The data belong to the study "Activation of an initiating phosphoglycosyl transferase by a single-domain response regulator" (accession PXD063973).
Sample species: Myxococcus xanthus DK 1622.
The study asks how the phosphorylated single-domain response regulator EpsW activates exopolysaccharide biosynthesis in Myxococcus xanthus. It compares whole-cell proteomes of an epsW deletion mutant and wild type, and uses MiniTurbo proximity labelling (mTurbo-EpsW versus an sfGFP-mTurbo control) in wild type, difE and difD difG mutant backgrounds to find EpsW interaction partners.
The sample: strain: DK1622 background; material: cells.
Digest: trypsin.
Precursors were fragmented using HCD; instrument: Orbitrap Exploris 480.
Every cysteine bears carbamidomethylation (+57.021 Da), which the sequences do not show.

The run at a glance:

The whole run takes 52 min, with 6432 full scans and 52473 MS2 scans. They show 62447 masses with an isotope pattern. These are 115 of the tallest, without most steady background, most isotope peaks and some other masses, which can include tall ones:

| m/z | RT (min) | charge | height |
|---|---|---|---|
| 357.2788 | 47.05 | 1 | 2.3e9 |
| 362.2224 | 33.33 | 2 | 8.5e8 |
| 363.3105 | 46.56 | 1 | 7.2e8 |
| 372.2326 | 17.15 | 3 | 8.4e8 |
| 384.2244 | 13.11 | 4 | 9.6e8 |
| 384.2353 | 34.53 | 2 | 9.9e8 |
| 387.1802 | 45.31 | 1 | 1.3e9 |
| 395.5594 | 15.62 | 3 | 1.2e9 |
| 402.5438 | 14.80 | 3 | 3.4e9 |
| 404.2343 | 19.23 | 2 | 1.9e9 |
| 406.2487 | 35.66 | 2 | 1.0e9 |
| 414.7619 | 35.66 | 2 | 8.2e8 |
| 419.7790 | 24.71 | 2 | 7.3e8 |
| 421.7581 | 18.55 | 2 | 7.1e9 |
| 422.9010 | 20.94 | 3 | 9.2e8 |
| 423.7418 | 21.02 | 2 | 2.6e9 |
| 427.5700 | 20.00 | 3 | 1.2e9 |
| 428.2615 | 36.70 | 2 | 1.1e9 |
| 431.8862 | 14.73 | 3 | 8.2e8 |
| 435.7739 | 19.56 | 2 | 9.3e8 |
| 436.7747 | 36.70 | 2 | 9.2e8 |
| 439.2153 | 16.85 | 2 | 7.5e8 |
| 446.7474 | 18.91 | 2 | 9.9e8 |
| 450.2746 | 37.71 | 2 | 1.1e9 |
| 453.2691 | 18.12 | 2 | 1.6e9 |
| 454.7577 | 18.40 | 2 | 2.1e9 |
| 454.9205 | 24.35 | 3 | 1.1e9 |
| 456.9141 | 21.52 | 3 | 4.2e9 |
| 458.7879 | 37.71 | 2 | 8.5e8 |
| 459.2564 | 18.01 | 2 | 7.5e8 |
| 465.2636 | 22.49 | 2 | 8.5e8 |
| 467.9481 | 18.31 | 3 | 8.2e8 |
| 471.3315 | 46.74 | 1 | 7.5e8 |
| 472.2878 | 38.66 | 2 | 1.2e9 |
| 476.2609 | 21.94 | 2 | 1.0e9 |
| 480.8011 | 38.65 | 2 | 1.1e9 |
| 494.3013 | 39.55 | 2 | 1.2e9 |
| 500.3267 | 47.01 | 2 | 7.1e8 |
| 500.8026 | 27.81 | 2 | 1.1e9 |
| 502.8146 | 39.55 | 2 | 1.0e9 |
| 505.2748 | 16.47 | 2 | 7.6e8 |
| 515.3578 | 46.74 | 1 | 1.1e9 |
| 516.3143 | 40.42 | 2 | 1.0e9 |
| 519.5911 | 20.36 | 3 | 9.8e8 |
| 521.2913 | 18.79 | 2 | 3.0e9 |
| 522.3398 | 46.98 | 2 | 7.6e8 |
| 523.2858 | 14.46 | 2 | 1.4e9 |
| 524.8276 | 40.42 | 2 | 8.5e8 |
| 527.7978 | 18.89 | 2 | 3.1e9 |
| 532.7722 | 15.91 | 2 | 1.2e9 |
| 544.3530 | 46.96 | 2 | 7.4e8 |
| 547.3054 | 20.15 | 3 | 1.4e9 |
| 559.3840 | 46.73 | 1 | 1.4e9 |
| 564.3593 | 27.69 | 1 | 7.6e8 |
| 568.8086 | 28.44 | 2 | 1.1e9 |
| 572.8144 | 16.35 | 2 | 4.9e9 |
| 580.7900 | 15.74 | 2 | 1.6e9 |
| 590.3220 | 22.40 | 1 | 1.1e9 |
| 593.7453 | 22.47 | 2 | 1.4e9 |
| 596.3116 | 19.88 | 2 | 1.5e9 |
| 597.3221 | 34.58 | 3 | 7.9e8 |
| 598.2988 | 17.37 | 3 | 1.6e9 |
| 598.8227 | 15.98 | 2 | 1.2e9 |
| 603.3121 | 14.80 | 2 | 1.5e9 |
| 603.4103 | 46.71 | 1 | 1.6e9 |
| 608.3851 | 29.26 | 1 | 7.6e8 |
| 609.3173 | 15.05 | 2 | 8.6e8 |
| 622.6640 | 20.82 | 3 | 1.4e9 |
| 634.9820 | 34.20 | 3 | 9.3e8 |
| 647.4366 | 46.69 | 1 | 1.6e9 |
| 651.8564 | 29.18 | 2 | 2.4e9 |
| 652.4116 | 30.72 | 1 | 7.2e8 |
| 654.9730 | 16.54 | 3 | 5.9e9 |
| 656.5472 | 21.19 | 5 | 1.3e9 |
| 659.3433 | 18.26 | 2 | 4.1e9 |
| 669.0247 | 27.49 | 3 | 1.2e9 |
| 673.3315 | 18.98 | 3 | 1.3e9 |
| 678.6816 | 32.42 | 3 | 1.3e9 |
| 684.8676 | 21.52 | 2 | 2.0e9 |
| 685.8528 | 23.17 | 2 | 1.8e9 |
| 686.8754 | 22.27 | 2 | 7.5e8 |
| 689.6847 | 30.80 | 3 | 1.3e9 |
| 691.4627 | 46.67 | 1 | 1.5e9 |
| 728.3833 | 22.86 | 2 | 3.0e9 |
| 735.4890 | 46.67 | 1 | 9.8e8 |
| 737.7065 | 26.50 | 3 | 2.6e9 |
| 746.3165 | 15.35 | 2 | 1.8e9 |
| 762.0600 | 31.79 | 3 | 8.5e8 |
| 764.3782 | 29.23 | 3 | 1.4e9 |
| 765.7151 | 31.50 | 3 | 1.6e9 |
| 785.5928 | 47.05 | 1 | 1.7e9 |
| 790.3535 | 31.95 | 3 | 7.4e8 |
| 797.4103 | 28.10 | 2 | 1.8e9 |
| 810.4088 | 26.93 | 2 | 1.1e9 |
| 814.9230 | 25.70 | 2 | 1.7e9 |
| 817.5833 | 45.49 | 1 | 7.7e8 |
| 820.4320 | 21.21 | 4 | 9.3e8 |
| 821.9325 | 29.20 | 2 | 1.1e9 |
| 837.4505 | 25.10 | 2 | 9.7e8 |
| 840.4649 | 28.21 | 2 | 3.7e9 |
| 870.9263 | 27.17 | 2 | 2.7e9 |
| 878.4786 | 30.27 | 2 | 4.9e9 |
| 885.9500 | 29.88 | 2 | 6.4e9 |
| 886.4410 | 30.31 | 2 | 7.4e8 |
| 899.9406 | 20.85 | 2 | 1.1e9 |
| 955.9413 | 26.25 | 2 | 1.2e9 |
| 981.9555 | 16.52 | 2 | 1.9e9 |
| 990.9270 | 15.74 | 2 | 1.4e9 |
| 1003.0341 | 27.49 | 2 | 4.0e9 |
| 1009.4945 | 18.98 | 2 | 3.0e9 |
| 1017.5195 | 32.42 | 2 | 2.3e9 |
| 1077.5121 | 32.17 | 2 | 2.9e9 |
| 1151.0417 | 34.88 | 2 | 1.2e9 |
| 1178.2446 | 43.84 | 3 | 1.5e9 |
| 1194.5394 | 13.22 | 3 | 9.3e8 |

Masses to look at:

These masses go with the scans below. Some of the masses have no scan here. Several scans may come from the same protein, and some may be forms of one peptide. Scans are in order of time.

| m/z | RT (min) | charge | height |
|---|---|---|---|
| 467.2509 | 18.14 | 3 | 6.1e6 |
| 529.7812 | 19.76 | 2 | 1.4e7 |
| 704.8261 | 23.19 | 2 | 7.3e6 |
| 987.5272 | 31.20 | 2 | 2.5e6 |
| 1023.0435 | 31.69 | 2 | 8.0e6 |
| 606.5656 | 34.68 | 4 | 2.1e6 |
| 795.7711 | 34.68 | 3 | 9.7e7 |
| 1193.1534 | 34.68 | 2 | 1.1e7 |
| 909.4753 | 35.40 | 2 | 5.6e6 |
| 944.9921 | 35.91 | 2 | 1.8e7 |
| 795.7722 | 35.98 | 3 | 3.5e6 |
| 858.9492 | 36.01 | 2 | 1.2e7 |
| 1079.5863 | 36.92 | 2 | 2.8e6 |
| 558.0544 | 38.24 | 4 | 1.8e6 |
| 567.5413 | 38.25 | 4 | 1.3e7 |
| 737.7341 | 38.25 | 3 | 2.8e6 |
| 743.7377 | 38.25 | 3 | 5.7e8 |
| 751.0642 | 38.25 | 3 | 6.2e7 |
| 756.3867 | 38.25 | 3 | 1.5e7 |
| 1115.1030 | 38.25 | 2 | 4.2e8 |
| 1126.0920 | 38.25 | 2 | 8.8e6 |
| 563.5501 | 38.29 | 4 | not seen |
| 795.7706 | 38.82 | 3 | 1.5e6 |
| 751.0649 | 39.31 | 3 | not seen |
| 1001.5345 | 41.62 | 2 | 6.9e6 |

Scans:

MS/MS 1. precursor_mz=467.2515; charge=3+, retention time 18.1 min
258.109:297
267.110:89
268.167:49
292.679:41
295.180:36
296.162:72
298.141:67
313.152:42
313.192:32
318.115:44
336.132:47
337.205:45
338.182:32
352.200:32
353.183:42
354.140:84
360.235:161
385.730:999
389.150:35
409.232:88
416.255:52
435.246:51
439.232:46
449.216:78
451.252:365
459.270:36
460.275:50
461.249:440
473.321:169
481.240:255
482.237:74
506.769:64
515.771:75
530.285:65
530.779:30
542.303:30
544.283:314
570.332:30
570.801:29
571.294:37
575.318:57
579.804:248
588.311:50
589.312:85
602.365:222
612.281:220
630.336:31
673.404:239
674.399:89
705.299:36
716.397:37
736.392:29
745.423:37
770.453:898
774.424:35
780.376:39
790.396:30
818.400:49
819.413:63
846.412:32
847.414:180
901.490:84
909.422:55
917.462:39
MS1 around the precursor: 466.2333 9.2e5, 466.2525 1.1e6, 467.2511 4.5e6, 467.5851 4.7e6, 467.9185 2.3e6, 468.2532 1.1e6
Annotation:
m/z 360.235: y3 +KGR
m/z 473.321: y4 +L
m/z 602.365: y5 +E
m/z 673.404: y6 +A
m/z 337.205: y6++
m/z 770.453: y7 +P
m/z 385.730: y7++
m/z 901.490: y8 +M
m/z 451.252: y8++
m/z 515.771: y9++ +E
m/z 544.283: y10++ +G
m/z 579.804: y11++ +A
m/z 313.192: b3 +QLA
m/z 292.679: y5-H2O++
m/z 506.769: y9-H2O++
m/z 570.801: y11-H2O++
m/z 571.294: y11-NH3++
m/z 295.180: b3-H2O
m/z 296.162: b3-NH3
m/z 352.200: b4-H2O
m/z 353.183: b4-NH3
m/z 481.240: b5-H2O
m/z 612.281: b6-H2O
m/z 780.376: b8-H2O
m/z 909.422: b9-H2O
m/z 461.249: parent-H2O+++
m/z 258.109: int AGE
m/z 298.141: int PAE
m/z 318.115: int GEM
m/z 389.150: int AGEM
ID: QLAGEMPAELKGR - 0.99
Protein: Phosphoribosyl transferase domain protein (MXAN_1075, Q1DDD8)

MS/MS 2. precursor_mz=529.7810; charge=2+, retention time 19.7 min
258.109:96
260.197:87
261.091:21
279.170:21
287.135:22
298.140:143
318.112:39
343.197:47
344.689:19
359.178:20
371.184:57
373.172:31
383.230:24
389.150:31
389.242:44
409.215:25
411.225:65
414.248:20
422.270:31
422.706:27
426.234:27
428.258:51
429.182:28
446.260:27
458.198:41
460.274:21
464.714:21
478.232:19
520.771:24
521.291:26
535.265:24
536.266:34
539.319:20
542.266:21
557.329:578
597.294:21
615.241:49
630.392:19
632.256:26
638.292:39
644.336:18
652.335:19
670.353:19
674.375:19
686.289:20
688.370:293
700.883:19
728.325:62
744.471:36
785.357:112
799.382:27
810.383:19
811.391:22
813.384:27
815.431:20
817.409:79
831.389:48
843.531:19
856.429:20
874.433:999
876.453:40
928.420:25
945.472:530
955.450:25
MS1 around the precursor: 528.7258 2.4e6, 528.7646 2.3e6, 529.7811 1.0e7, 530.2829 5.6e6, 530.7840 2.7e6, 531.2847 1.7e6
Annotation:
m/z 260.197: y2 +LK
m/z 389.242: y3 +E
m/z 460.274: y4 +A
m/z 557.329: y5 +P
m/z 279.170: y5++
m/z 688.370: y6 +M
m/z 344.689: y6++
m/z 817.409: y7 +E
m/z 409.215: y7++
m/z 874.433: y8 +G
m/z 945.472: y9 +A
m/z 539.319: y5-H2O
m/z 670.353: y6-H2O
m/z 856.429: y8-H2O
m/z 520.771: parent-H2O++
m/z 258.109: int AGE
m/z 261.091: int EM
m/z 298.140: int PAE
m/z 318.112: int GEM
m/z 389.150: int AGEM
m/z 411.225: int PAEL
m/z 429.182: int EMPA
ID: LAGEMPAELK - 0.99
Protein: Phosphoribosyl transferase domain protein (MXAN_1075, Q1DDD8)

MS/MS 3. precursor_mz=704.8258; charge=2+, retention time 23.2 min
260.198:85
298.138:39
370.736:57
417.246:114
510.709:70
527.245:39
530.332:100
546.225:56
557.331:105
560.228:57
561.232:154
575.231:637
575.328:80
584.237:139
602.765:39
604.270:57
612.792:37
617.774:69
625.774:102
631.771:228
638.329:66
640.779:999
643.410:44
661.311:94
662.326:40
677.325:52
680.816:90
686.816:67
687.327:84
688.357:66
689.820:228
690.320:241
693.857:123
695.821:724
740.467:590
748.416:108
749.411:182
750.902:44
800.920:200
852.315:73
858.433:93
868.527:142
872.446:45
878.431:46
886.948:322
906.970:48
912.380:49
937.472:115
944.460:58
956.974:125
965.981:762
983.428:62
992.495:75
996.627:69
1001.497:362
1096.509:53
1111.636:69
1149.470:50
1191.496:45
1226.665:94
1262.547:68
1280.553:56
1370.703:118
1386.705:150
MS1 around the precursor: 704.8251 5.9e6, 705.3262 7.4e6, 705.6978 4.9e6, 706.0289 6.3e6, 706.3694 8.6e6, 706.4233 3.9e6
Compared with scan 2, the neutral mass is about 350.09 Da heavier. Recurring here: that scan's y2, y5 and y6.
Annotation:
m/z 260.198: y2 +LK
m/z 557.331: y5 +PAE
m/z 688.357: y6 +M
m/z 912.380: y8 +GE[Cation:Ca]
m/z 983.428: y9 +A
m/z 1096.509: y10 +L
m/z 612.792: y11++ +Q
m/z 661.311: y12++ +P
m/z 852.315: b8
m/z 1149.470: b11 +PAE
m/z 1262.547: b12 +L
m/z 604.270: y11-NH3++
m/z 695.821: parent-H2O++
ID: SPQLAGEMPAELK, carrying a calcium ion in place of two protons (+37.947 Da) at an undetermined site - 0.75
Protein: Phosphoribosyl transferase domain protein (MXAN_1075, Q1DDD8), if the peptide is right

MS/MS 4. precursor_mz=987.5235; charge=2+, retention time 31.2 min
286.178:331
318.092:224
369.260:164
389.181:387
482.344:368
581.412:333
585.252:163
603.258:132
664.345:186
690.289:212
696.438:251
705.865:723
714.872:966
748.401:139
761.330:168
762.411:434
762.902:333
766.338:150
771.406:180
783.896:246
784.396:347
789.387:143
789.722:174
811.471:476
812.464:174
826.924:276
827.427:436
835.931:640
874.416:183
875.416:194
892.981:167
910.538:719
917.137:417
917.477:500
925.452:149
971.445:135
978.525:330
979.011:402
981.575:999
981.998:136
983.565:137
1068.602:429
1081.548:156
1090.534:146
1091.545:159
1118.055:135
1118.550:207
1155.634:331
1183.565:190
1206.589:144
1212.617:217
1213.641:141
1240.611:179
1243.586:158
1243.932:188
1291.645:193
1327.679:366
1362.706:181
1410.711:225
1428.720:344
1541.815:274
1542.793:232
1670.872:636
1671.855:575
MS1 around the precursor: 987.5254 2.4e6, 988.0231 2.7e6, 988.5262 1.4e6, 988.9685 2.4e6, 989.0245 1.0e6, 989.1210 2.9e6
Annotation:
m/z 369.260: b3 +RVL
m/z 482.344: b4 +I
m/z 581.412: b5 +V
m/z 696.438: b6 +D
m/z 811.471: b7 +D
m/z 910.538: b8 +V
m/z 981.575: b9 +A
m/z 1068.602: b10 +S
m/z 1155.634: b11 +S
m/z 1327.679: b13 +GD
m/z 664.345: b13++
m/z 1428.720: b14 +T
m/z 714.872: b14++
m/z 1541.815: b15 +L
m/z 771.406: b15++
m/z 835.931: b16++ +E
m/z 286.178: y3-H2O
m/z 1410.711: b14-H2O
m/z 705.865: b14-H2O++
m/z 762.411: b15-H2O++
m/z 762.902: b15-NH3++
m/z 826.924: b16-H2O++
m/z 979.011: parent-NH3++
m/z 827.427: b16-H2O++ iso1
ID: RVLIVDDVASSGDTLELAT - 0.99
Protein: Phosphoribosyl transferase domain protein (MXAN_1075, Q1DDD8)

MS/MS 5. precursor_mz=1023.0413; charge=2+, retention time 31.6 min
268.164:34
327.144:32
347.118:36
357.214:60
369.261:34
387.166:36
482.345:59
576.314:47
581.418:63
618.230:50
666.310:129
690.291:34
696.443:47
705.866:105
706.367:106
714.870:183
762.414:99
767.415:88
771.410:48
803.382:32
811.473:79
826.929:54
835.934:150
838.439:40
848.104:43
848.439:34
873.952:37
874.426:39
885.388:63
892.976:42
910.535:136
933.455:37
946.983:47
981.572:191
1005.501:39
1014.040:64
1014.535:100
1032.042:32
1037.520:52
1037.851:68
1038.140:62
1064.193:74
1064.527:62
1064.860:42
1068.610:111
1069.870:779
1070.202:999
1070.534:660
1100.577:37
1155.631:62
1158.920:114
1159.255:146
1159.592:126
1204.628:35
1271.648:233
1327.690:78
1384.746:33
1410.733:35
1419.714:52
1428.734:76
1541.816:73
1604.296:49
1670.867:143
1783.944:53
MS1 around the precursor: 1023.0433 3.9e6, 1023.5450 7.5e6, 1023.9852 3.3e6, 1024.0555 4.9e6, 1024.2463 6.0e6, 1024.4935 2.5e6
Relative to scan 4, the neutral mass is about 71.04 Da heavier. The peaks in common include that scan's b10, b11, b13, b14, b14++, b15, b15++ and b16++.
Annotation:
m/z 369.261: b3 +RVL
m/z 482.345: b4 +I
m/z 581.418: b5 +V
m/z 696.443: b6 +D
m/z 811.473: b7 +D
m/z 910.535: b8 +V
m/z 981.572: b9 +A
m/z 1068.610: b10 +S
m/z 1155.631: b11 +S
m/z 1327.690: b13 +GD
m/z 1428.734: b14 +T
m/z 714.870: b14++
m/z 1541.816: b15 +L
m/z 771.410: b15++
m/z 1670.867: b16 +E
m/z 835.934: b16++
m/z 1783.944: b17 +L
m/z 357.214: y4-H2O
m/z 1410.733: b14-H2O
m/z 705.866: b14-H2O++
m/z 706.367: b14-NH3++
m/z 762.414: b15-H2O++
m/z 826.929: b16-H2O++
m/z 1014.040: parent-H2O++
m/z 1014.535: parent-NH3++
m/z 347.118: int SSGD
ID: RVLIVDDVASSGDTLELATA - 0.99
Protein: Phosphoribosyl transferase domain protein (MXAN_1075, Q1DDD8)

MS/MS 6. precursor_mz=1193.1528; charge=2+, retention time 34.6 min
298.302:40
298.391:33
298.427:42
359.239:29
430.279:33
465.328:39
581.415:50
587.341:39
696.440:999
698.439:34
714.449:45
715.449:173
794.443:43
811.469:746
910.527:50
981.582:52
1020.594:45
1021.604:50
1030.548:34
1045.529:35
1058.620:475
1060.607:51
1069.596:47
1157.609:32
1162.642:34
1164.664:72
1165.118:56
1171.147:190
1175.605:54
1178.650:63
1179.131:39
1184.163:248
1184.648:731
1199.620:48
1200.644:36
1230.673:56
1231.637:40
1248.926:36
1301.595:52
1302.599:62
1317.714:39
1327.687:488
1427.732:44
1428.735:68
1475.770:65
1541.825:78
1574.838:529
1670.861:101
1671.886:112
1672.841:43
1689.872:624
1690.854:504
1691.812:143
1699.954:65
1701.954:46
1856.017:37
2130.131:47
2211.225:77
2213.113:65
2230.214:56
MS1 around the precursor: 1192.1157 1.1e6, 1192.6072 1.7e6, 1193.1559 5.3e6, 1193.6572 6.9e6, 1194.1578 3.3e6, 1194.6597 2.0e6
Relative to scan 5, this peptide measures about 340.22 Da heavier. The peaks in common include that scan's b6, b7, b8, b9, b13, b14, b15 and b16.
Annotation:
m/z 359.239: y3 +LAR
m/z 430.279: y4 +A
m/z 715.449: y7 +LAT
m/z 1058.620: y10 +TLE
m/z 1230.673: y12 +GD
m/z 1317.714: y13 +S
m/z 1475.770: y15 +AS
m/z 1574.838: y16 +V
m/z 1689.872: y17 +D
m/z 2130.131: y21
m/z 581.415: b5
m/z 696.440: b6 +D
m/z 811.469: b7 +D
m/z 910.527: b8 +V
m/z 981.582: b9 +A
m/z 1327.687: b13
m/z 1428.735: b14 +T
m/z 1541.825: b15 +L
m/z 1670.861: b16 +E
m/z 1672.841: y17-NH3
m/z 794.443: b7-NH3
m/z 1184.163: parent-H2O++
m/z 1184.648: parent-NH3++
ID: RVLIVDDVASSGDTLELATALAR - 0.99
Protein: Phosphoribosyl transferase domain protein (MXAN_1075, Q1DDD8)

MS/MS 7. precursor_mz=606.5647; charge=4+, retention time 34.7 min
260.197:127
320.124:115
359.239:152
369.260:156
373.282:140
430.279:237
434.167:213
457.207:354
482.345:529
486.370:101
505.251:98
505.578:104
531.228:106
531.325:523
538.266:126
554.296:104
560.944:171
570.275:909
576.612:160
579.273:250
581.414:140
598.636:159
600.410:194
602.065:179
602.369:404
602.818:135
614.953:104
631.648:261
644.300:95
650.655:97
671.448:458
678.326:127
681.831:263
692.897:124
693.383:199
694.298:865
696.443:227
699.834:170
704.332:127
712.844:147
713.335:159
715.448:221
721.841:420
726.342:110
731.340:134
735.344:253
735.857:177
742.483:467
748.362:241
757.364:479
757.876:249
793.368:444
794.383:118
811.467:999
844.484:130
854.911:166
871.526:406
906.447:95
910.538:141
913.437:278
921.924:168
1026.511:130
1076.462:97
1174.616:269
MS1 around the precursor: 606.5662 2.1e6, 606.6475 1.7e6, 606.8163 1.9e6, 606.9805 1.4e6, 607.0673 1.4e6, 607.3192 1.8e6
Against scan 6, this peptide measures about 37.94 Da heavier. Recurring here: that scan's b5, b6, b7, b8, y3, y4 and y7.
Annotation:
m/z 359.239: y3 +LAR
m/z 430.279: y4 +A
m/z 531.325: y5 +T
m/z 602.369: y6 +A
m/z 715.448: y7 +L
m/z 844.484: y8 +E
m/z 678.326: y13++
m/z 721.841: y14++ +S
m/z 757.364: y15++ +A
m/z 921.924: y18++ +DDV
m/z 369.260: b3 +RVL
m/z 482.345: b4 +I
m/z 581.414: b5 +V
m/z 696.443: b6 +D
m/z 811.467: b7 +D
m/z 910.538: b8 +V
m/z 854.911: b16++
m/z 712.844: y14-H2O++
m/z 713.335: y14-NH3++
m/z 748.362: y15-H2O++
m/z 602.065: parent-H2O++++
ID: RVLIVDDVASSGDTLELATALAR with a calcium ion in place of two protons (+37.947 Da) (unlocalised) - 0.90
Protein: Phosphoribosyl transferase domain protein (MXAN_1075, Q1DDD8)

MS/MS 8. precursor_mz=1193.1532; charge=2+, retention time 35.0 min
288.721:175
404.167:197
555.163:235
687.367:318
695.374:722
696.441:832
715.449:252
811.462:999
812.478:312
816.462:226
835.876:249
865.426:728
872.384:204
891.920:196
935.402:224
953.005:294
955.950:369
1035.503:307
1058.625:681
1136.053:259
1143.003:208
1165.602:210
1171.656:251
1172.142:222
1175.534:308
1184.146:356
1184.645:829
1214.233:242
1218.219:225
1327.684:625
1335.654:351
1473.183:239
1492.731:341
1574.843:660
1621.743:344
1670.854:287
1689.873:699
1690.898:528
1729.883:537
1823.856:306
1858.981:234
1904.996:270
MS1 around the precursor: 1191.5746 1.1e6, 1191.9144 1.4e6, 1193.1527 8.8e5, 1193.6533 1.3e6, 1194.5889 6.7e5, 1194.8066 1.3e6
The same precursor as scan 6 and at about the same time. Shared peaks include that scan's b6, b7, b13, b16, y7, y10, y16 and y17.
Annotation:
m/z 715.449: y7
m/z 1058.625: y10 +TLE
m/z 1574.843: y16
m/z 1689.873: y17 +D
m/z 696.441: b6
m/z 811.462: b7 +D
m/z 1327.684: b13
m/z 1670.854: b16 +TLE
m/z 1184.146: parent-H2O++
m/z 1184.645: parent-NH3++
ID: RVLIVDDVASSGDTLELATALAR - 0.60
Protein: Phosphoribosyl transferase domain protein (MXAN_1075, Q1DDD8), if the peptide is right

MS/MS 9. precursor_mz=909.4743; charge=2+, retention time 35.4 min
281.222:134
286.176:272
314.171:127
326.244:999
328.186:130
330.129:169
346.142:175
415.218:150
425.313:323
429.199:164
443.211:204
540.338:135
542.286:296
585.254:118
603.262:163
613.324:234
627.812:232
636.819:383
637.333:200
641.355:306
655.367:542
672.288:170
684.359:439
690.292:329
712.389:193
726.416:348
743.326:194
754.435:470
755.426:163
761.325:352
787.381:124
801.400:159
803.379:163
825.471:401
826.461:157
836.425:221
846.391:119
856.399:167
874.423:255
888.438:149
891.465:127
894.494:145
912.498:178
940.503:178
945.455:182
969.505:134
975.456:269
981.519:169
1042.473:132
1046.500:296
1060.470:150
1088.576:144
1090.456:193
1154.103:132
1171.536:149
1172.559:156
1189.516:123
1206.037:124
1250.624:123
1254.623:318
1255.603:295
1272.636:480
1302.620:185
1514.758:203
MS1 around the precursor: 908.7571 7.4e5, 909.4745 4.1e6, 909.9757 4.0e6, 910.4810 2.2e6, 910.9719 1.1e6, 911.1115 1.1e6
Compared with scan 4, the neutral mass is about 156.10 Da lighter. Moved by the same mass: scan 4's b4 to 326.244 (b3 here), b5 to 425.313 (b4 here), b6 to 540.338 (b5 here), b7 to 655.367 (b6 here), b8 to 754.435 (b7 here).
Annotation:
m/z 326.244: b3 +VLI
m/z 425.313: b4 +V
m/z 540.338: b5 +D
m/z 655.367: b6 +D
m/z 754.435: b7 +V
m/z 825.471: b8 +A
m/z 912.498: b9 +S
m/z 1272.636: b13
m/z 1514.758: b15 +LE
m/z 286.176: y3-H2O
m/z 415.218: y4-H2O
m/z 801.400: y8-H2O
m/z 888.438: y9-H2O
m/z 975.456: y10-H2O
m/z 1046.500: y11-H2O
m/z 894.494: b9-H2O
m/z 981.519: b10-H2O
m/z 1254.623: b13-H2O
m/z 314.171: int ELA
m/z 328.186: int IVD
m/z 330.129: int VDD
m/z 429.199: int VDDV
m/z 443.211: int IVDD
ID: VLIVDDVASSGDTLELAT - 0.99
Protein: Phosphoribosyl transferase domain protein (MXAN_1075, Q1DDD8)

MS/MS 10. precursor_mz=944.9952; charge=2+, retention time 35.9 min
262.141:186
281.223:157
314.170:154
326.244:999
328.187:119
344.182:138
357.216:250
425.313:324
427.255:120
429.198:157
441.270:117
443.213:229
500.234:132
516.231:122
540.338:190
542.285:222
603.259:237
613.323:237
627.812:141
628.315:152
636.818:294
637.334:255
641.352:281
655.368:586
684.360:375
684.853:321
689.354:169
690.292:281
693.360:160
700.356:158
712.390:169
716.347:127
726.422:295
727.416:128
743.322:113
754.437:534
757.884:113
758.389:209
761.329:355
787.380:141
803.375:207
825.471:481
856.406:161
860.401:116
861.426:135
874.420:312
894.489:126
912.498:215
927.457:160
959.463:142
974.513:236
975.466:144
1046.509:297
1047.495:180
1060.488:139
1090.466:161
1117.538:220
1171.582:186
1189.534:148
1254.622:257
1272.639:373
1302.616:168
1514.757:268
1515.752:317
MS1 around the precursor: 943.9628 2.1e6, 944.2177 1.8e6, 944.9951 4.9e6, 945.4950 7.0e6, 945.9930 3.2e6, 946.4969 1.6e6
Against scan 9, this peptide measures about 71.04 Da heavier. The peaks in common include scan 9's b4, b5, b6, b7, b8, b9, b13 and b15.
Annotation:
m/z 262.141: y3 +ATA
m/z 326.244: b3 +VLI
m/z 425.313: b4 +V
m/z 540.338: b5 +D
m/z 655.368: b6 +D
m/z 754.437: b7 +V
m/z 825.471: b8 +A
m/z 912.498: b9 +S
m/z 1171.582: b12 +SGD
m/z 1272.639: b13 +T
m/z 1514.757: b15 +LE
m/z 357.216: y4-H2O
m/z 959.463: y10-H2O
m/z 1046.509: y11-H2O
m/z 1117.538: y12-H2O
m/z 894.489: b9-H2O
m/z 1254.622: b13-H2O
m/z 314.170: int ELA
m/z 328.187: int IVD
m/z 344.182: int TLE
m/z 427.255: int LELA
m/z 429.198: int VDDV
m/z 441.270: int LIVD
m/z 443.213: int IVDD
m/z 1515.752: b15 iso1
ID: VLIVDDVASSGDTLELATA - 0.99
Protein: Phosphoribosyl transferase domain protein (MXAN_1075, Q1DDD8)

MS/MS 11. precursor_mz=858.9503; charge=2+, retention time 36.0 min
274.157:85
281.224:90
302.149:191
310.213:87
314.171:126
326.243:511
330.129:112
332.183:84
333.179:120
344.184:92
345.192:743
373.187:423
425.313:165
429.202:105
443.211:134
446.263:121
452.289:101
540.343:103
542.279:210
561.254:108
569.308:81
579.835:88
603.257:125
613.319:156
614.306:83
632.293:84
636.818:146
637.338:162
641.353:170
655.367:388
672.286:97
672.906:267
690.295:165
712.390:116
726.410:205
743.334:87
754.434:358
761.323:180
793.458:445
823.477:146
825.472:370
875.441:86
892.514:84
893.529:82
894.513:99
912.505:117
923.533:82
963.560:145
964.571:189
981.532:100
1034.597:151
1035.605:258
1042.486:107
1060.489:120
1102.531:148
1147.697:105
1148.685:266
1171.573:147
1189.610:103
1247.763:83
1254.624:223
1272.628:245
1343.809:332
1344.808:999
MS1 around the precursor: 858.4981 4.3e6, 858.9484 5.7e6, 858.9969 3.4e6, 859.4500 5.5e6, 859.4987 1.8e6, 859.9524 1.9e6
Compared with scan 9, this peptide measures about 101.05 Da lighter. Shared peaks include scan 9's b3, b4, b5, b6, b7, b8, b9 and b13.
Annotation:
m/z 332.183: y3 +ELA
m/z 326.243: b3 +VLI
m/z 425.313: b4 +V
m/z 540.343: b5 +D
m/z 655.367: b6 +D
m/z 754.434: b7 +V
m/z 825.472: b8 +A
m/z 912.505: b9 +S
m/z 1171.573: b12 +SGD
m/z 1272.628: b13 +T
m/z 314.171: y3-H2O
m/z 981.532: b10-H2O
m/z 1254.624: b13-H2O
m/z 330.129: int VDD
m/z 344.184: int TLE
m/z 429.202: int VDDV
m/z 443.211: int IVDD
ID: VLIVDDVASSGDTLELA - 0.99
Protein: Phosphoribosyl transferase domain protein (MXAN_1075, Q1DDD8)

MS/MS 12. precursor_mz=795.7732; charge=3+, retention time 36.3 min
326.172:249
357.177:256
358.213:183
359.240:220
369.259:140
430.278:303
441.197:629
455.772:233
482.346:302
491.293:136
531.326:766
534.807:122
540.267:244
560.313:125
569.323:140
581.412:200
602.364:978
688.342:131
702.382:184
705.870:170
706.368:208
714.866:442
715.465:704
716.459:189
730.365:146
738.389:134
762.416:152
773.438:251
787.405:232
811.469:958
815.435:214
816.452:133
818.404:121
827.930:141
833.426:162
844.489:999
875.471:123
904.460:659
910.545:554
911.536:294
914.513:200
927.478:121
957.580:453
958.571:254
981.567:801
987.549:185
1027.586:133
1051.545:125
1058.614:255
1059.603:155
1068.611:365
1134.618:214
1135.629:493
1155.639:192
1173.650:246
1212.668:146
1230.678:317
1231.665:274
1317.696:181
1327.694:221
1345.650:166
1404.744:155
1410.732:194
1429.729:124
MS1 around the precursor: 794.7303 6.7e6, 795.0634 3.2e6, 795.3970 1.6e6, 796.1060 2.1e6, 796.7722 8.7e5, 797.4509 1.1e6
The same neutral mass as scan 6, in a different charge state, but 2 min later. Recurring here: scan 6's b8, b9, b13, y3, y4, y10, y12 and y13.
Annotation:
m/z 359.240: y3 +LAR
m/z 430.278: y4 +A
m/z 531.326: y5 +T
m/z 602.364: y6 +A
m/z 844.489: y8 +EL
m/z 957.580: y9 +L
m/z 1058.614: y10 +T
m/z 1173.650: y11 +D
m/z 1230.678: y12 +G
m/z 1317.696: y13 +S
m/z 1404.744: y14 +S
m/z 738.389: y15++ +A
m/z 369.259: b3 +RVL
m/z 482.346: b4 +I
m/z 581.412: b5 +V
m/z 811.469: b7 +DD
m/z 910.545: b8 +V
m/z 455.772: b8++
m/z 981.567: b9 +A
m/z 491.293: b9++
m/z 1068.611: b10 +S
m/z 534.807: b10++
m/z 1155.639: b11 +S
m/z 1212.668: b12 +G
m/z 1327.694: b13 +D
m/z 714.866: b14++ +T
m/z 569.323: b11-H2O++
m/z 1410.732: b14-H2O
m/z 705.870: b14-H2O++
m/z 706.368: b14-NH3++
m/z 762.416: b15-H2O++
ID: RVLIVDDVASSGDTLELATALAR - 0.99
Protein: Phosphoribosyl transferase domain protein (MXAN_1075, Q1DDD8)

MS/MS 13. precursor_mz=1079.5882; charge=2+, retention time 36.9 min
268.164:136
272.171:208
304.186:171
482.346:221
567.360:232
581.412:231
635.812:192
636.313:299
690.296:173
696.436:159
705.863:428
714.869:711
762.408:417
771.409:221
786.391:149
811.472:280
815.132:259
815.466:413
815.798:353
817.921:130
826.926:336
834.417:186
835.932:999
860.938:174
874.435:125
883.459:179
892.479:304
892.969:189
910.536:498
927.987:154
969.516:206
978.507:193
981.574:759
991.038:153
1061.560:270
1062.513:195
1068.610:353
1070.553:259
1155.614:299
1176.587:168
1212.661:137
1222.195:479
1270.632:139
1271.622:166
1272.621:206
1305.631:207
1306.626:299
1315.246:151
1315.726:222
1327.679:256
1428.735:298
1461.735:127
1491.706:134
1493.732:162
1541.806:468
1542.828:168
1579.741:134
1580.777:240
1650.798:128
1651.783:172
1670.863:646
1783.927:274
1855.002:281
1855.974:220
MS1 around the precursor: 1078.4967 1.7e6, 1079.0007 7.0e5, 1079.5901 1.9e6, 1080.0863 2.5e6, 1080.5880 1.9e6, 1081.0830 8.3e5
Against scan 5, the neutral mass is about 113.09 Da heavier. The peaks in common include that scan's b13, b14, b14++, b15, b15++, b16, b16++ and b17.
Annotation:
m/z 304.186: y3 +TAL
m/z 482.346: b4
m/z 581.412: b5 +V
m/z 696.436: b6 +D
m/z 811.472: b7 +D
m/z 910.536: b8 +V
m/z 981.574: b9 +A
m/z 1068.610: b10 +S
m/z 1155.614: b11 +S
m/z 1212.661: b12 +G
m/z 1327.679: b13 +D
m/z 1428.735: b14 +T
m/z 714.869: b14++
m/z 1541.806: b15 +L
m/z 771.409: b15++
m/z 1670.863: b16 +E
m/z 835.932: b16++
m/z 1783.927: b17 +L
m/z 892.479: b17++
m/z 1855.002: b18 +A
m/z 927.987: b18++
m/z 978.507: b19++ +T
m/z 705.863: b14-H2O++
m/z 762.408: b15-H2O++
m/z 826.926: b16-H2O++
m/z 883.459: b17-H2O++
m/z 969.516: b19-H2O++
ID: RVLIVDDVASSGDTLELATAL - 0.99
Protein: Phosphoribosyl transferase domain protein (MXAN_1075, Q1DDD8)

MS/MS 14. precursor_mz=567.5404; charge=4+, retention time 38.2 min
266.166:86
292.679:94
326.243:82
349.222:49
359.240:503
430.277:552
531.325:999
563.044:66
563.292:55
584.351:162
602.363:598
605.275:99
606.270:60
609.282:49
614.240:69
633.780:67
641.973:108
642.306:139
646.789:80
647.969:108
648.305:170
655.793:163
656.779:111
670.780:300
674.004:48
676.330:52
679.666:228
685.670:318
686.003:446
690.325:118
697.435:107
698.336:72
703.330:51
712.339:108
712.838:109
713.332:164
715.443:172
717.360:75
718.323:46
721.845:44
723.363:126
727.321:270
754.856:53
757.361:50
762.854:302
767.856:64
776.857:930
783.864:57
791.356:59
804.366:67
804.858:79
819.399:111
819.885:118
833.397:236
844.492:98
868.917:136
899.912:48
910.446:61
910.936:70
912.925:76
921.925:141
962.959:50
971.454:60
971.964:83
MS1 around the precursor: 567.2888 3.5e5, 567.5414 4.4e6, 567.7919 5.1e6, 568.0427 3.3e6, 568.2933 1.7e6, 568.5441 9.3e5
Annotation:
m/z 359.240: y3 +LAR
m/z 430.277: y4 +A
m/z 531.325: y5 +T
m/z 266.166: y5++
m/z 602.363: y6 +A
m/z 715.443: y7 +L
m/z 844.492: y8 +E
m/z 721.845: y14++
m/z 757.361: y15++ +A
m/z 921.925: y18++ +DDV
m/z 971.454: y19++ +V
m/z 326.243: b3 +VLI
m/z 584.351: y6-H2O
m/z 292.679: y6-H2O++
m/z 697.435: y7-H2O
m/z 349.222: y7-H2O++
m/z 712.838: y14-H2O++
m/z 713.332: y14-NH3++
m/z 912.925: y18-H2O++
m/z 563.044: parent-H2O++++
m/z 563.292: parent-H2O++++ iso1
m/z 971.964: y19++ iso1
ID: VLIVDDVASSGDTLELATALAR, carrying a calcium ion in place of two protons (+37.947 Da) at an undetermined site - 0.40
Protein: Phosphoribosyl transferase domain protein (MXAN_1075, Q1DDD8), if the peptide is right

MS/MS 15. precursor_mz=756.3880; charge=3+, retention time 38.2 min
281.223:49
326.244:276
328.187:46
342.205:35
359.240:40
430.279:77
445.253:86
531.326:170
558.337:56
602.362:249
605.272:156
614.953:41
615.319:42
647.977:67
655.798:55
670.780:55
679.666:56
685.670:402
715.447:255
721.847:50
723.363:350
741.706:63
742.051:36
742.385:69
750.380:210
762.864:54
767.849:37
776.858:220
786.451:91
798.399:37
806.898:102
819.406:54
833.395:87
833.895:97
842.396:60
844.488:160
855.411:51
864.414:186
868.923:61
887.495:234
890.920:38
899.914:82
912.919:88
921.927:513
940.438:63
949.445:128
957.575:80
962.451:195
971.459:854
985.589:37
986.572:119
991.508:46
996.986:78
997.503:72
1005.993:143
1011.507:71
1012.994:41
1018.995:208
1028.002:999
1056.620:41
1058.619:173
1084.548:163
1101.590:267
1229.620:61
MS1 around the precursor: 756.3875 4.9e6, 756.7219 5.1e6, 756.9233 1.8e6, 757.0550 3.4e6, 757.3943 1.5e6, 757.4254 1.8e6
Compared with scan 6, the neutral mass is about 118.15 Da lighter. Recurring here: that scan's y3, y4, y7 and y10.
Annotation:
m/z 359.240: y3 +LAR
m/z 430.279: y4 +A
m/z 531.326: y5 +T
m/z 602.362: y6 +A
m/z 715.447: y7 +L
m/z 844.488: y8 +E
m/z 957.575: y9 +L
m/z 1058.619: y10 +T
m/z 721.847: y14++
m/z 806.898: y16++ +VA
m/z 864.414: y17++ +D
m/z 921.927: y18++ +D
m/z 971.459: y19++ +V
m/z 647.977: y19+++
m/z 1028.002: y20++ +I
m/z 685.670: y20+++
m/z 1084.548: y21++ +L
m/z 723.363: y21+++
m/z 326.244: b3 +VLI
m/z 855.411: y17-H2O++
m/z 912.919: y18-H2O++
m/z 962.451: y19-H2O++
m/z 1018.995: y20-H2O++
m/z 750.380: parent-H2O+++
m/z 328.187: int IVD
ID: VLIVDDVASSGDTLELATALAR + a potassium ion in place of a proton (+37.956 Da) (site open) - 0.90
Protein: Phosphoribosyl transferase domain protein (MXAN_1075, Q1DDD8)

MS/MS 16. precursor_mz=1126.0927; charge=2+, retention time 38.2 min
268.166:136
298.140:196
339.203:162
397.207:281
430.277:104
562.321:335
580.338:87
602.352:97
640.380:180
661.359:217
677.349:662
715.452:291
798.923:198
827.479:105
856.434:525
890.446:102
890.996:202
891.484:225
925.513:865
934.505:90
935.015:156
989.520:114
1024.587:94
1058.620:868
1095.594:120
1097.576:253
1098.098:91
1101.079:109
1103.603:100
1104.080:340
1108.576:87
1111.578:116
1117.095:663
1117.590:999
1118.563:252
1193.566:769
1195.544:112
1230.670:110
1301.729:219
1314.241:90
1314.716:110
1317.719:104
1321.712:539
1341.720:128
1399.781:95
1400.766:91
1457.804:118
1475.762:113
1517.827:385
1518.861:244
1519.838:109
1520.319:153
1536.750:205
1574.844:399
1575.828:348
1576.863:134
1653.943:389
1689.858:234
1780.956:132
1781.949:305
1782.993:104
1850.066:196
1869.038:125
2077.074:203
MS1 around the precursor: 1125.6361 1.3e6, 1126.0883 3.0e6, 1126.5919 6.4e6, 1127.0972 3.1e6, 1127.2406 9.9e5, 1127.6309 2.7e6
Annotation:
m/z 430.277: y4
m/z 602.352: y6 +AT
m/z 715.452: y7 +L
m/z 1058.620: y10 +TLE
m/z 1230.670: y12 +GD
m/z 1317.719: y13 +S
m/z 1475.762: y15 +AS
m/z 1574.844: y16 +V
m/z 1689.858: y17 +D
m/z 562.321: b5
m/z 677.349: b6 +D
m/z 1193.566: b12
m/z 1536.750: b15 +TLE
m/z 2077.074: b21
m/z 1117.095: parent-H2O++
m/z 1117.590: parent-NH3++
ID: VLIVDDVASSGDTLELATALAR with a sodium ion in place of a proton (+21.982 Da) (unlocalised) - 0.40
Protein: Phosphoribosyl transferase domain protein (MXAN_1075, Q1DDD8), if the peptide is right

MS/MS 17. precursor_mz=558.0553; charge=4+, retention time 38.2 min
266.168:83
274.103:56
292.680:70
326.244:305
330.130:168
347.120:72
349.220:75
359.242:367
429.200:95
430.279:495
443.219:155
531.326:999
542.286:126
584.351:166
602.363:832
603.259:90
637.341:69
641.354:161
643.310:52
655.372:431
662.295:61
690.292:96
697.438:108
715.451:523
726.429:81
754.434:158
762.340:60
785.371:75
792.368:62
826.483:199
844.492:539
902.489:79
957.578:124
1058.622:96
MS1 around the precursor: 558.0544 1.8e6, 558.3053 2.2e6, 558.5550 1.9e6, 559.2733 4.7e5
Relative to scan 15, the neutral mass is about 37.95 Da lighter. Shared peaks include that scan's y3, y4, y5, y6, y7, y8, y9 and y10.
Annotation:
m/z 359.242: y3 +LAR
m/z 430.279: y4 +A
m/z 531.326: y5 +T
m/z 266.168: y5++
m/z 602.363: y6 +A
m/z 715.451: y7 +L
m/z 844.492: y8 +E
m/z 957.578: y9 +L
m/z 1058.622: y10 +T
m/z 326.244: b3 +VLI
m/z 655.372: b6 +VDD
m/z 754.434: b7 +V
m/z 584.351: y6-H2O
m/z 292.680: y6-H2O++
m/z 697.438: y7-H2O
m/z 349.220: y7-H2O++
m/z 826.483: y8-H2O
m/z 274.103: int GDT
m/z 330.130: int VDD
m/z 347.120: int SSGD
m/z 429.200: int VDDV
m/z 443.219: int IVDD
ID: VLIVDDVASSGDTLELATALAR - 0.99
Protein: Phosphoribosyl transferase domain protein (MXAN_1075, Q1DDD8)

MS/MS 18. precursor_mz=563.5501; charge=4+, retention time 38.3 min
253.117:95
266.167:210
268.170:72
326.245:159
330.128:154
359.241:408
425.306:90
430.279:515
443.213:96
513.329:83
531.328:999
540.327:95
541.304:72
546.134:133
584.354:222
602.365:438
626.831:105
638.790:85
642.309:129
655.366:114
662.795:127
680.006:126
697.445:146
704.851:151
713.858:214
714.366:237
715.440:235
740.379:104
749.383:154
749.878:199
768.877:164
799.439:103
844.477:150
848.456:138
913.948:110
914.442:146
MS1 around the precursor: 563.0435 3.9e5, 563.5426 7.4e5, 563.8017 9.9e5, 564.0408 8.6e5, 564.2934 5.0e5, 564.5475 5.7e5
Against scan 17, the neutral mass is about 21.98 Da heavier. The peaks in common include scan 17's b3, b6, y3, y4, y5, y5++ and y6.
Annotation:
m/z 359.241: y3 +LAR
m/z 430.279: y4 +A
m/z 531.328: y5 +T
m/z 266.167: y5++
m/z 602.365: y6 +A
m/z 626.831: y12++
m/z 713.858: y14++ +SS
m/z 749.383: y15++ +A
m/z 913.948: y18++ +DDV
m/z 326.245: b3 +VLI
m/z 655.366: b6 +VDD
m/z 584.354: y6-H2O
m/z 697.445: y7-H2O
m/z 704.851: y14-H2O++
m/z 740.379: y15-H2O++
m/z 330.128: int VDD
m/z 443.213: int IVDD
m/z 714.366: y14++ iso1
m/z 749.878: y15++ iso1
m/z 914.442: y18++ iso1
ID: VLIVDDVASSGDTLELATALAR with a sodium ion in place of a proton (+21.982 Da); the site is not settled - 0.90
Protein: Phosphoribosyl transferase domain protein (MXAN_1075, Q1DDD8)

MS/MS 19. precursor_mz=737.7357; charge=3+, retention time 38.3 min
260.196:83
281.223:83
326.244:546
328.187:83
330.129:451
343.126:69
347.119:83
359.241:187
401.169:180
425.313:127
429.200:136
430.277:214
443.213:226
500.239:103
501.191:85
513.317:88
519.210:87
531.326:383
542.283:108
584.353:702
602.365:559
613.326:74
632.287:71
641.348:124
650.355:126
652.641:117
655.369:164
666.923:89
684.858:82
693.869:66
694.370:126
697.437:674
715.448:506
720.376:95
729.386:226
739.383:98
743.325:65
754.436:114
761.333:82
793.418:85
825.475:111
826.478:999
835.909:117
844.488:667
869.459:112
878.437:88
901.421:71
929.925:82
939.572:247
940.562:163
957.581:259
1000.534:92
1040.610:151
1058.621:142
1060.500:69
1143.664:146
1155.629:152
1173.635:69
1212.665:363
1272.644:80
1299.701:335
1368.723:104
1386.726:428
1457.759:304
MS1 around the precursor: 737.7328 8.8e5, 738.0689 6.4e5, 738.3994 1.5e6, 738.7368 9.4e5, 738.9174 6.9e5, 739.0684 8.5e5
Annotation: no ion series assigned
ID: unassigned

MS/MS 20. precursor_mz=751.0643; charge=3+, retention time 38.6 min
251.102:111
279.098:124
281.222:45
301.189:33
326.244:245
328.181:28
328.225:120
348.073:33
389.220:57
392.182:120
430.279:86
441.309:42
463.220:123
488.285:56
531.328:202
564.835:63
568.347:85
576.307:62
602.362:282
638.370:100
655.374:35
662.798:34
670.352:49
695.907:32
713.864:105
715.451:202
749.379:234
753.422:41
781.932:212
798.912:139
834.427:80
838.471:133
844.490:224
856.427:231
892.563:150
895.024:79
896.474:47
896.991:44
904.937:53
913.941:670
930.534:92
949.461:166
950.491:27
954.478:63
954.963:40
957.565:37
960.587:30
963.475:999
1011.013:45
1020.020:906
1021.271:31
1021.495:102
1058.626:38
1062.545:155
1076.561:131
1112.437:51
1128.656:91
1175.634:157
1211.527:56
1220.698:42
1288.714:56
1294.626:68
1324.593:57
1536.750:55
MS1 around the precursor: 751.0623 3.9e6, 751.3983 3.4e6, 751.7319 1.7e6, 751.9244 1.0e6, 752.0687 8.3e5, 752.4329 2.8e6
Same neutral mass as scan 18, at another charge and at about the same time. Shared peaks include scan 18's b3, b6, y4, y5, y6, y14++, y15++ and y18++.
Annotation:
m/z 430.279: y4
m/z 531.328: y5 +T
m/z 602.362: y6 +A
m/z 715.451: y7 +L
m/z 844.490: y8 +E
m/z 957.565: y9 +L
m/z 1058.626: y10 +T
m/z 670.352: y13++ +SGD[Cation:Na]
m/z 713.864: y14++ +S
m/z 749.379: y15++ +A
m/z 798.912: y16++ +V
m/z 856.427: y17++ +D
m/z 913.941: y18++ +D
m/z 963.475: y19++ +V
m/z 1020.020: y20++ +I
m/z 1076.561: y21++ +L
m/z 326.244: b3 +VLI
m/z 655.374: b6 +VDD
m/z 1294.626: b13
m/z 1536.750: b15 +LE
m/z 904.937: y18-H2O++
m/z 954.478: y19-H2O++
m/z 954.963: y19-NH3++
m/z 1011.013: y20-H2O++
ID: VLIVDDVASSGDTLELATALAR, carrying a sodium ion in place of a proton (+21.982 Da) at an undetermined site - 0.90
Protein: Phosphoribosyl transferase domain protein (MXAN_1075, Q1DDD8)

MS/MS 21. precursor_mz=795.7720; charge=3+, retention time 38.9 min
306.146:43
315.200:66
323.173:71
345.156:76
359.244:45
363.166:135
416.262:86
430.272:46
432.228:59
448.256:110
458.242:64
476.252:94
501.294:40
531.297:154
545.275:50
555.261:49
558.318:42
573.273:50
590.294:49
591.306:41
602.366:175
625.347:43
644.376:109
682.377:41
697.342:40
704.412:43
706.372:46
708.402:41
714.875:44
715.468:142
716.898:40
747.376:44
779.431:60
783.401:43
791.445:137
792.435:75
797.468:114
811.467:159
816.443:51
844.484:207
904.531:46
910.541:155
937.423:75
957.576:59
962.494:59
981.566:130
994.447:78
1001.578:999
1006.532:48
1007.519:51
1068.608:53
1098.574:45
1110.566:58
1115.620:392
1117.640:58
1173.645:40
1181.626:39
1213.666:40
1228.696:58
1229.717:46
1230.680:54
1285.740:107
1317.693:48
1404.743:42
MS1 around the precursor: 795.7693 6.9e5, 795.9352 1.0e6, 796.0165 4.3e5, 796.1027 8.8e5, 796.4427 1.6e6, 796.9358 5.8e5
Same neutral mass as scan 6, at another charge, but 4 min later. Recurring here: that scan's b7, b8, b9, y3, y4, y12 and y13.
Annotation:
m/z 359.244: y3 +LAR
m/z 430.272: y4 +A
m/z 602.366: y6 +AT
m/z 844.484: y8 +EL
m/z 957.576: y9 +L
m/z 1173.645: y11 +DT
m/z 1230.680: y12 +G
m/z 1317.693: y13 +S
m/z 1404.743: y14 +S
m/z 811.467: b7
m/z 910.541: b8 +V
m/z 981.566: b9 +A
m/z 1068.608: b10 +S
m/z 714.875: b14++
m/z 1213.666: y12-NH3
ID: RVLIVDDVASSGDTLELATALAR - 0.99
Protein: Phosphoribosyl transferase domain protein (MXAN_1075, Q1DDD8)

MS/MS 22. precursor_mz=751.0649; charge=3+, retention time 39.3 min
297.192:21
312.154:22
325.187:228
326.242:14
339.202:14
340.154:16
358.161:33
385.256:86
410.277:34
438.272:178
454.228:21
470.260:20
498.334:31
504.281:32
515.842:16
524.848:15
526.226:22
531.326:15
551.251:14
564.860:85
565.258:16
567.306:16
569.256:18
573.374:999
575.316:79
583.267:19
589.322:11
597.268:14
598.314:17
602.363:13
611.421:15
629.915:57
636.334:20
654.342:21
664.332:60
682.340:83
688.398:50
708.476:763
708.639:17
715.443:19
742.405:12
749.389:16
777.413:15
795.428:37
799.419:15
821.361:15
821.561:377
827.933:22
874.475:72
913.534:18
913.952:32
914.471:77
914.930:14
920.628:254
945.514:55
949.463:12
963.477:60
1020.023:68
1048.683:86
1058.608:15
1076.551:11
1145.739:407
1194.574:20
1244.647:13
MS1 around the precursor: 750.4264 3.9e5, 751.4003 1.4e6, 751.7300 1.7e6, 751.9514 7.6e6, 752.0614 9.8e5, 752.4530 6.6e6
Annotation:
m/z 531.326: y5
m/z 602.363: y6 +A
m/z 715.443: y7 +L
m/z 1058.608: y10 +TLE
m/z 598.314: y11++ +D[Cation:Na]
m/z 749.389: y15++
m/z 913.952: y18++ +DDV
m/z 963.477: y19++ +V
m/z 1020.023: y20++ +I
m/z 1076.551: y21++ +L
m/z 326.242: b3 +VLI
m/z 589.322: y11-H2O++
ID: VLIVDDVASSGDTLELATALAR with a sodium ion in place of a proton (+21.982 Da); the site is not settled - 0.40
Protein: Phosphoribosyl transferase domain protein (MXAN_1075, Q1DDD8), if the peptide is right

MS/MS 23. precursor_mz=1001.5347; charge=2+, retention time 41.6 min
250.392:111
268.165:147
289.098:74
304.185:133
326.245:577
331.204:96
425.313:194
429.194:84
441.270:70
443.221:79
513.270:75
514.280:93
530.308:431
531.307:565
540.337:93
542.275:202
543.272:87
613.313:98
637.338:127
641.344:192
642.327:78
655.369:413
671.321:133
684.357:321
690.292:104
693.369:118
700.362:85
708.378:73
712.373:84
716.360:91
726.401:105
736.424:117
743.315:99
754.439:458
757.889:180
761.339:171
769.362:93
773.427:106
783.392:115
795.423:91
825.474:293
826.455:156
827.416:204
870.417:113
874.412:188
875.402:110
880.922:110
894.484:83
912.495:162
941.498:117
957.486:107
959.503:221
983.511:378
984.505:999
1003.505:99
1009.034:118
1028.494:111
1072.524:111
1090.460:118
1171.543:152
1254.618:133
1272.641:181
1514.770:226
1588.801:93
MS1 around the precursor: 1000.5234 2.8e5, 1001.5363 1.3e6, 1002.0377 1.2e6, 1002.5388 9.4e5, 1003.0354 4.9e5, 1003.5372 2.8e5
Against scan 10, the neutral mass is about 113.08 Da heavier. Recurring here: scan 10's b4, b5, b6, b7, b8, b9, b13 and b15.
Annotation:
m/z 304.185: y3 +TAL
m/z 326.245: b3 +VLI
m/z 425.313: b4 +V
m/z 540.337: b5 +D
m/z 655.369: b6 +D
m/z 754.439: b7 +V
m/z 825.474: b8 +A
m/z 912.495: b9 +S
m/z 1272.641: b13
m/z 1514.770: b15 +LE
m/z 736.424: b7-H2O
m/z 894.484: b9-H2O
m/z 1254.618: b13-H2O
m/z 441.270: int LIVD
ID: VLIVDDVASSGDTLELATAL - 0.99
Protein: Phosphoribosyl transferase domain protein (MXAN_1075, Q1DDD8)

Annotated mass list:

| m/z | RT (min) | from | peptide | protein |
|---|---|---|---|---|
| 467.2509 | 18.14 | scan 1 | QLAGEMPAELKGR | Phosphoribosyl transferase domain protein (Q1DDD8) |
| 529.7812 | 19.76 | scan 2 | LAGEMPAELK | Phosphoribosyl transferase domain protein (Q1DDD8) |
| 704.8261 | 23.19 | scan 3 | SPQLAGEMPAELK with a calcium ion in place of two protons (+37.947 Da) (unlocalised) (uncertain) | Phosphoribosyl transferase domain protein (Q1DDD8), if the peptide is right |
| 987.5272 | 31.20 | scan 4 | RVLIVDDVASSGDTLELAT | Phosphoribosyl transferase domain protein (Q1DDD8) |
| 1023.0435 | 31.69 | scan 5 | RVLIVDDVASSGDTLELATA | Phosphoribosyl transferase domain protein (Q1DDD8) |
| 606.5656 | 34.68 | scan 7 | RVLIVDDVASSGDTLELATALAR with a calcium ion in place of two protons (+37.947 Da); the site is not settled | Phosphoribosyl transferase domain protein (Q1DDD8) |
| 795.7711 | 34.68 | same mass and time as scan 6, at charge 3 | RVLIVDDVASSGDTLELATALAR | Phosphoribosyl transferase domain protein (Q1DDD8) |
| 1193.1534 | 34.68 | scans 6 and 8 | RVLIVDDVASSGDTLELATALAR | Phosphoribosyl transferase domain protein (Q1DDD8) |
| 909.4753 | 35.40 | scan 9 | VLIVDDVASSGDTLELAT | Phosphoribosyl transferase domain protein (Q1DDD8) |
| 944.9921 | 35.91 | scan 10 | VLIVDDVASSGDTLELATA | Phosphoribosyl transferase domain protein (Q1DDD8) |
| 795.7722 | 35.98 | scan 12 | RVLIVDDVASSGDTLELATALAR | Phosphoribosyl transferase domain protein (Q1DDD8) |
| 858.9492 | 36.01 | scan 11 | VLIVDDVASSGDTLELA | Phosphoribosyl transferase domain protein (Q1DDD8) |
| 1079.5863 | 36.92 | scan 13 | RVLIVDDVASSGDTLELATAL | Phosphoribosyl transferase domain protein (Q1DDD8) |
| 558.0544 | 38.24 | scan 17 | VLIVDDVASSGDTLELATALAR | Phosphoribosyl transferase domain protein (Q1DDD8) |
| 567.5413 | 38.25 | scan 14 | VLIVDDVASSGDTLELATALAR with a calcium ion in place of two protons (+37.947 Da) (unlocalised) (only a guess) | Phosphoribosyl transferase domain protein (Q1DDD8), if the peptide is right |
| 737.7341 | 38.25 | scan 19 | unknown | - |
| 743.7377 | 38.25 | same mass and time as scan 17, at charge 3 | VLIVDDVASSGDTLELATALAR | Phosphoribosyl transferase domain protein (Q1DDD8) |
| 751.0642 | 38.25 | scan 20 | VLIVDDVASSGDTLELATALAR with a sodium ion in place of a proton (+21.982 Da) (unlocalised) | Phosphoribosyl transferase domain protein (Q1DDD8) |
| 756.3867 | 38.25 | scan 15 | VLIVDDVASSGDTLELATALAR with a potassium ion in place of a proton (+37.956 Da); the site is not settled | Phosphoribosyl transferase domain protein (Q1DDD8) |
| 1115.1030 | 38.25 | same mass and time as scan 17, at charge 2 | VLIVDDVASSGDTLELATALAR | Phosphoribosyl transferase domain protein (Q1DDD8) |
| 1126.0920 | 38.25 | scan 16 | VLIVDDVASSGDTLELATALAR, carrying a sodium ion in place of a proton (+21.982 Da) at an undetermined site (only a guess) | Phosphoribosyl transferase domain protein (Q1DDD8), if the peptide is right |
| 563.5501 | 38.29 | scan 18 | VLIVDDVASSGDTLELATALAR, carrying a sodium ion in place of a proton (+21.982 Da) at an undetermined site | Phosphoribosyl transferase domain protein (Q1DDD8) |
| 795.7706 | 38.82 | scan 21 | RVLIVDDVASSGDTLELATALAR | Phosphoribosyl transferase domain protein (Q1DDD8) |
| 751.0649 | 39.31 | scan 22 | VLIVDDVASSGDTLELATALAR plus a sodium ion in place of a proton (+21.982 Da), site not determined (only a guess) | Phosphoribosyl transferase domain protein (Q1DDD8), if the peptide is right |
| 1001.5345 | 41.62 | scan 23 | VLIVDDVASSGDTLELATAL | Phosphoribosyl transferase domain protein (Q1DDD8) |

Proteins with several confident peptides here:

- Scans 1, 2, 4, 5, 6, 7, 9, 10, 11, 12, 13, 15, 17, 18, 20, 21 and 23: 11 peptides of Phosphoribosyl transferase domain protein (MXAN_1075, Q1DDD8). These scans cover residues 156-191 of its 247 residues. Scans 3, 8, 14, 16 and 22 may belong here too.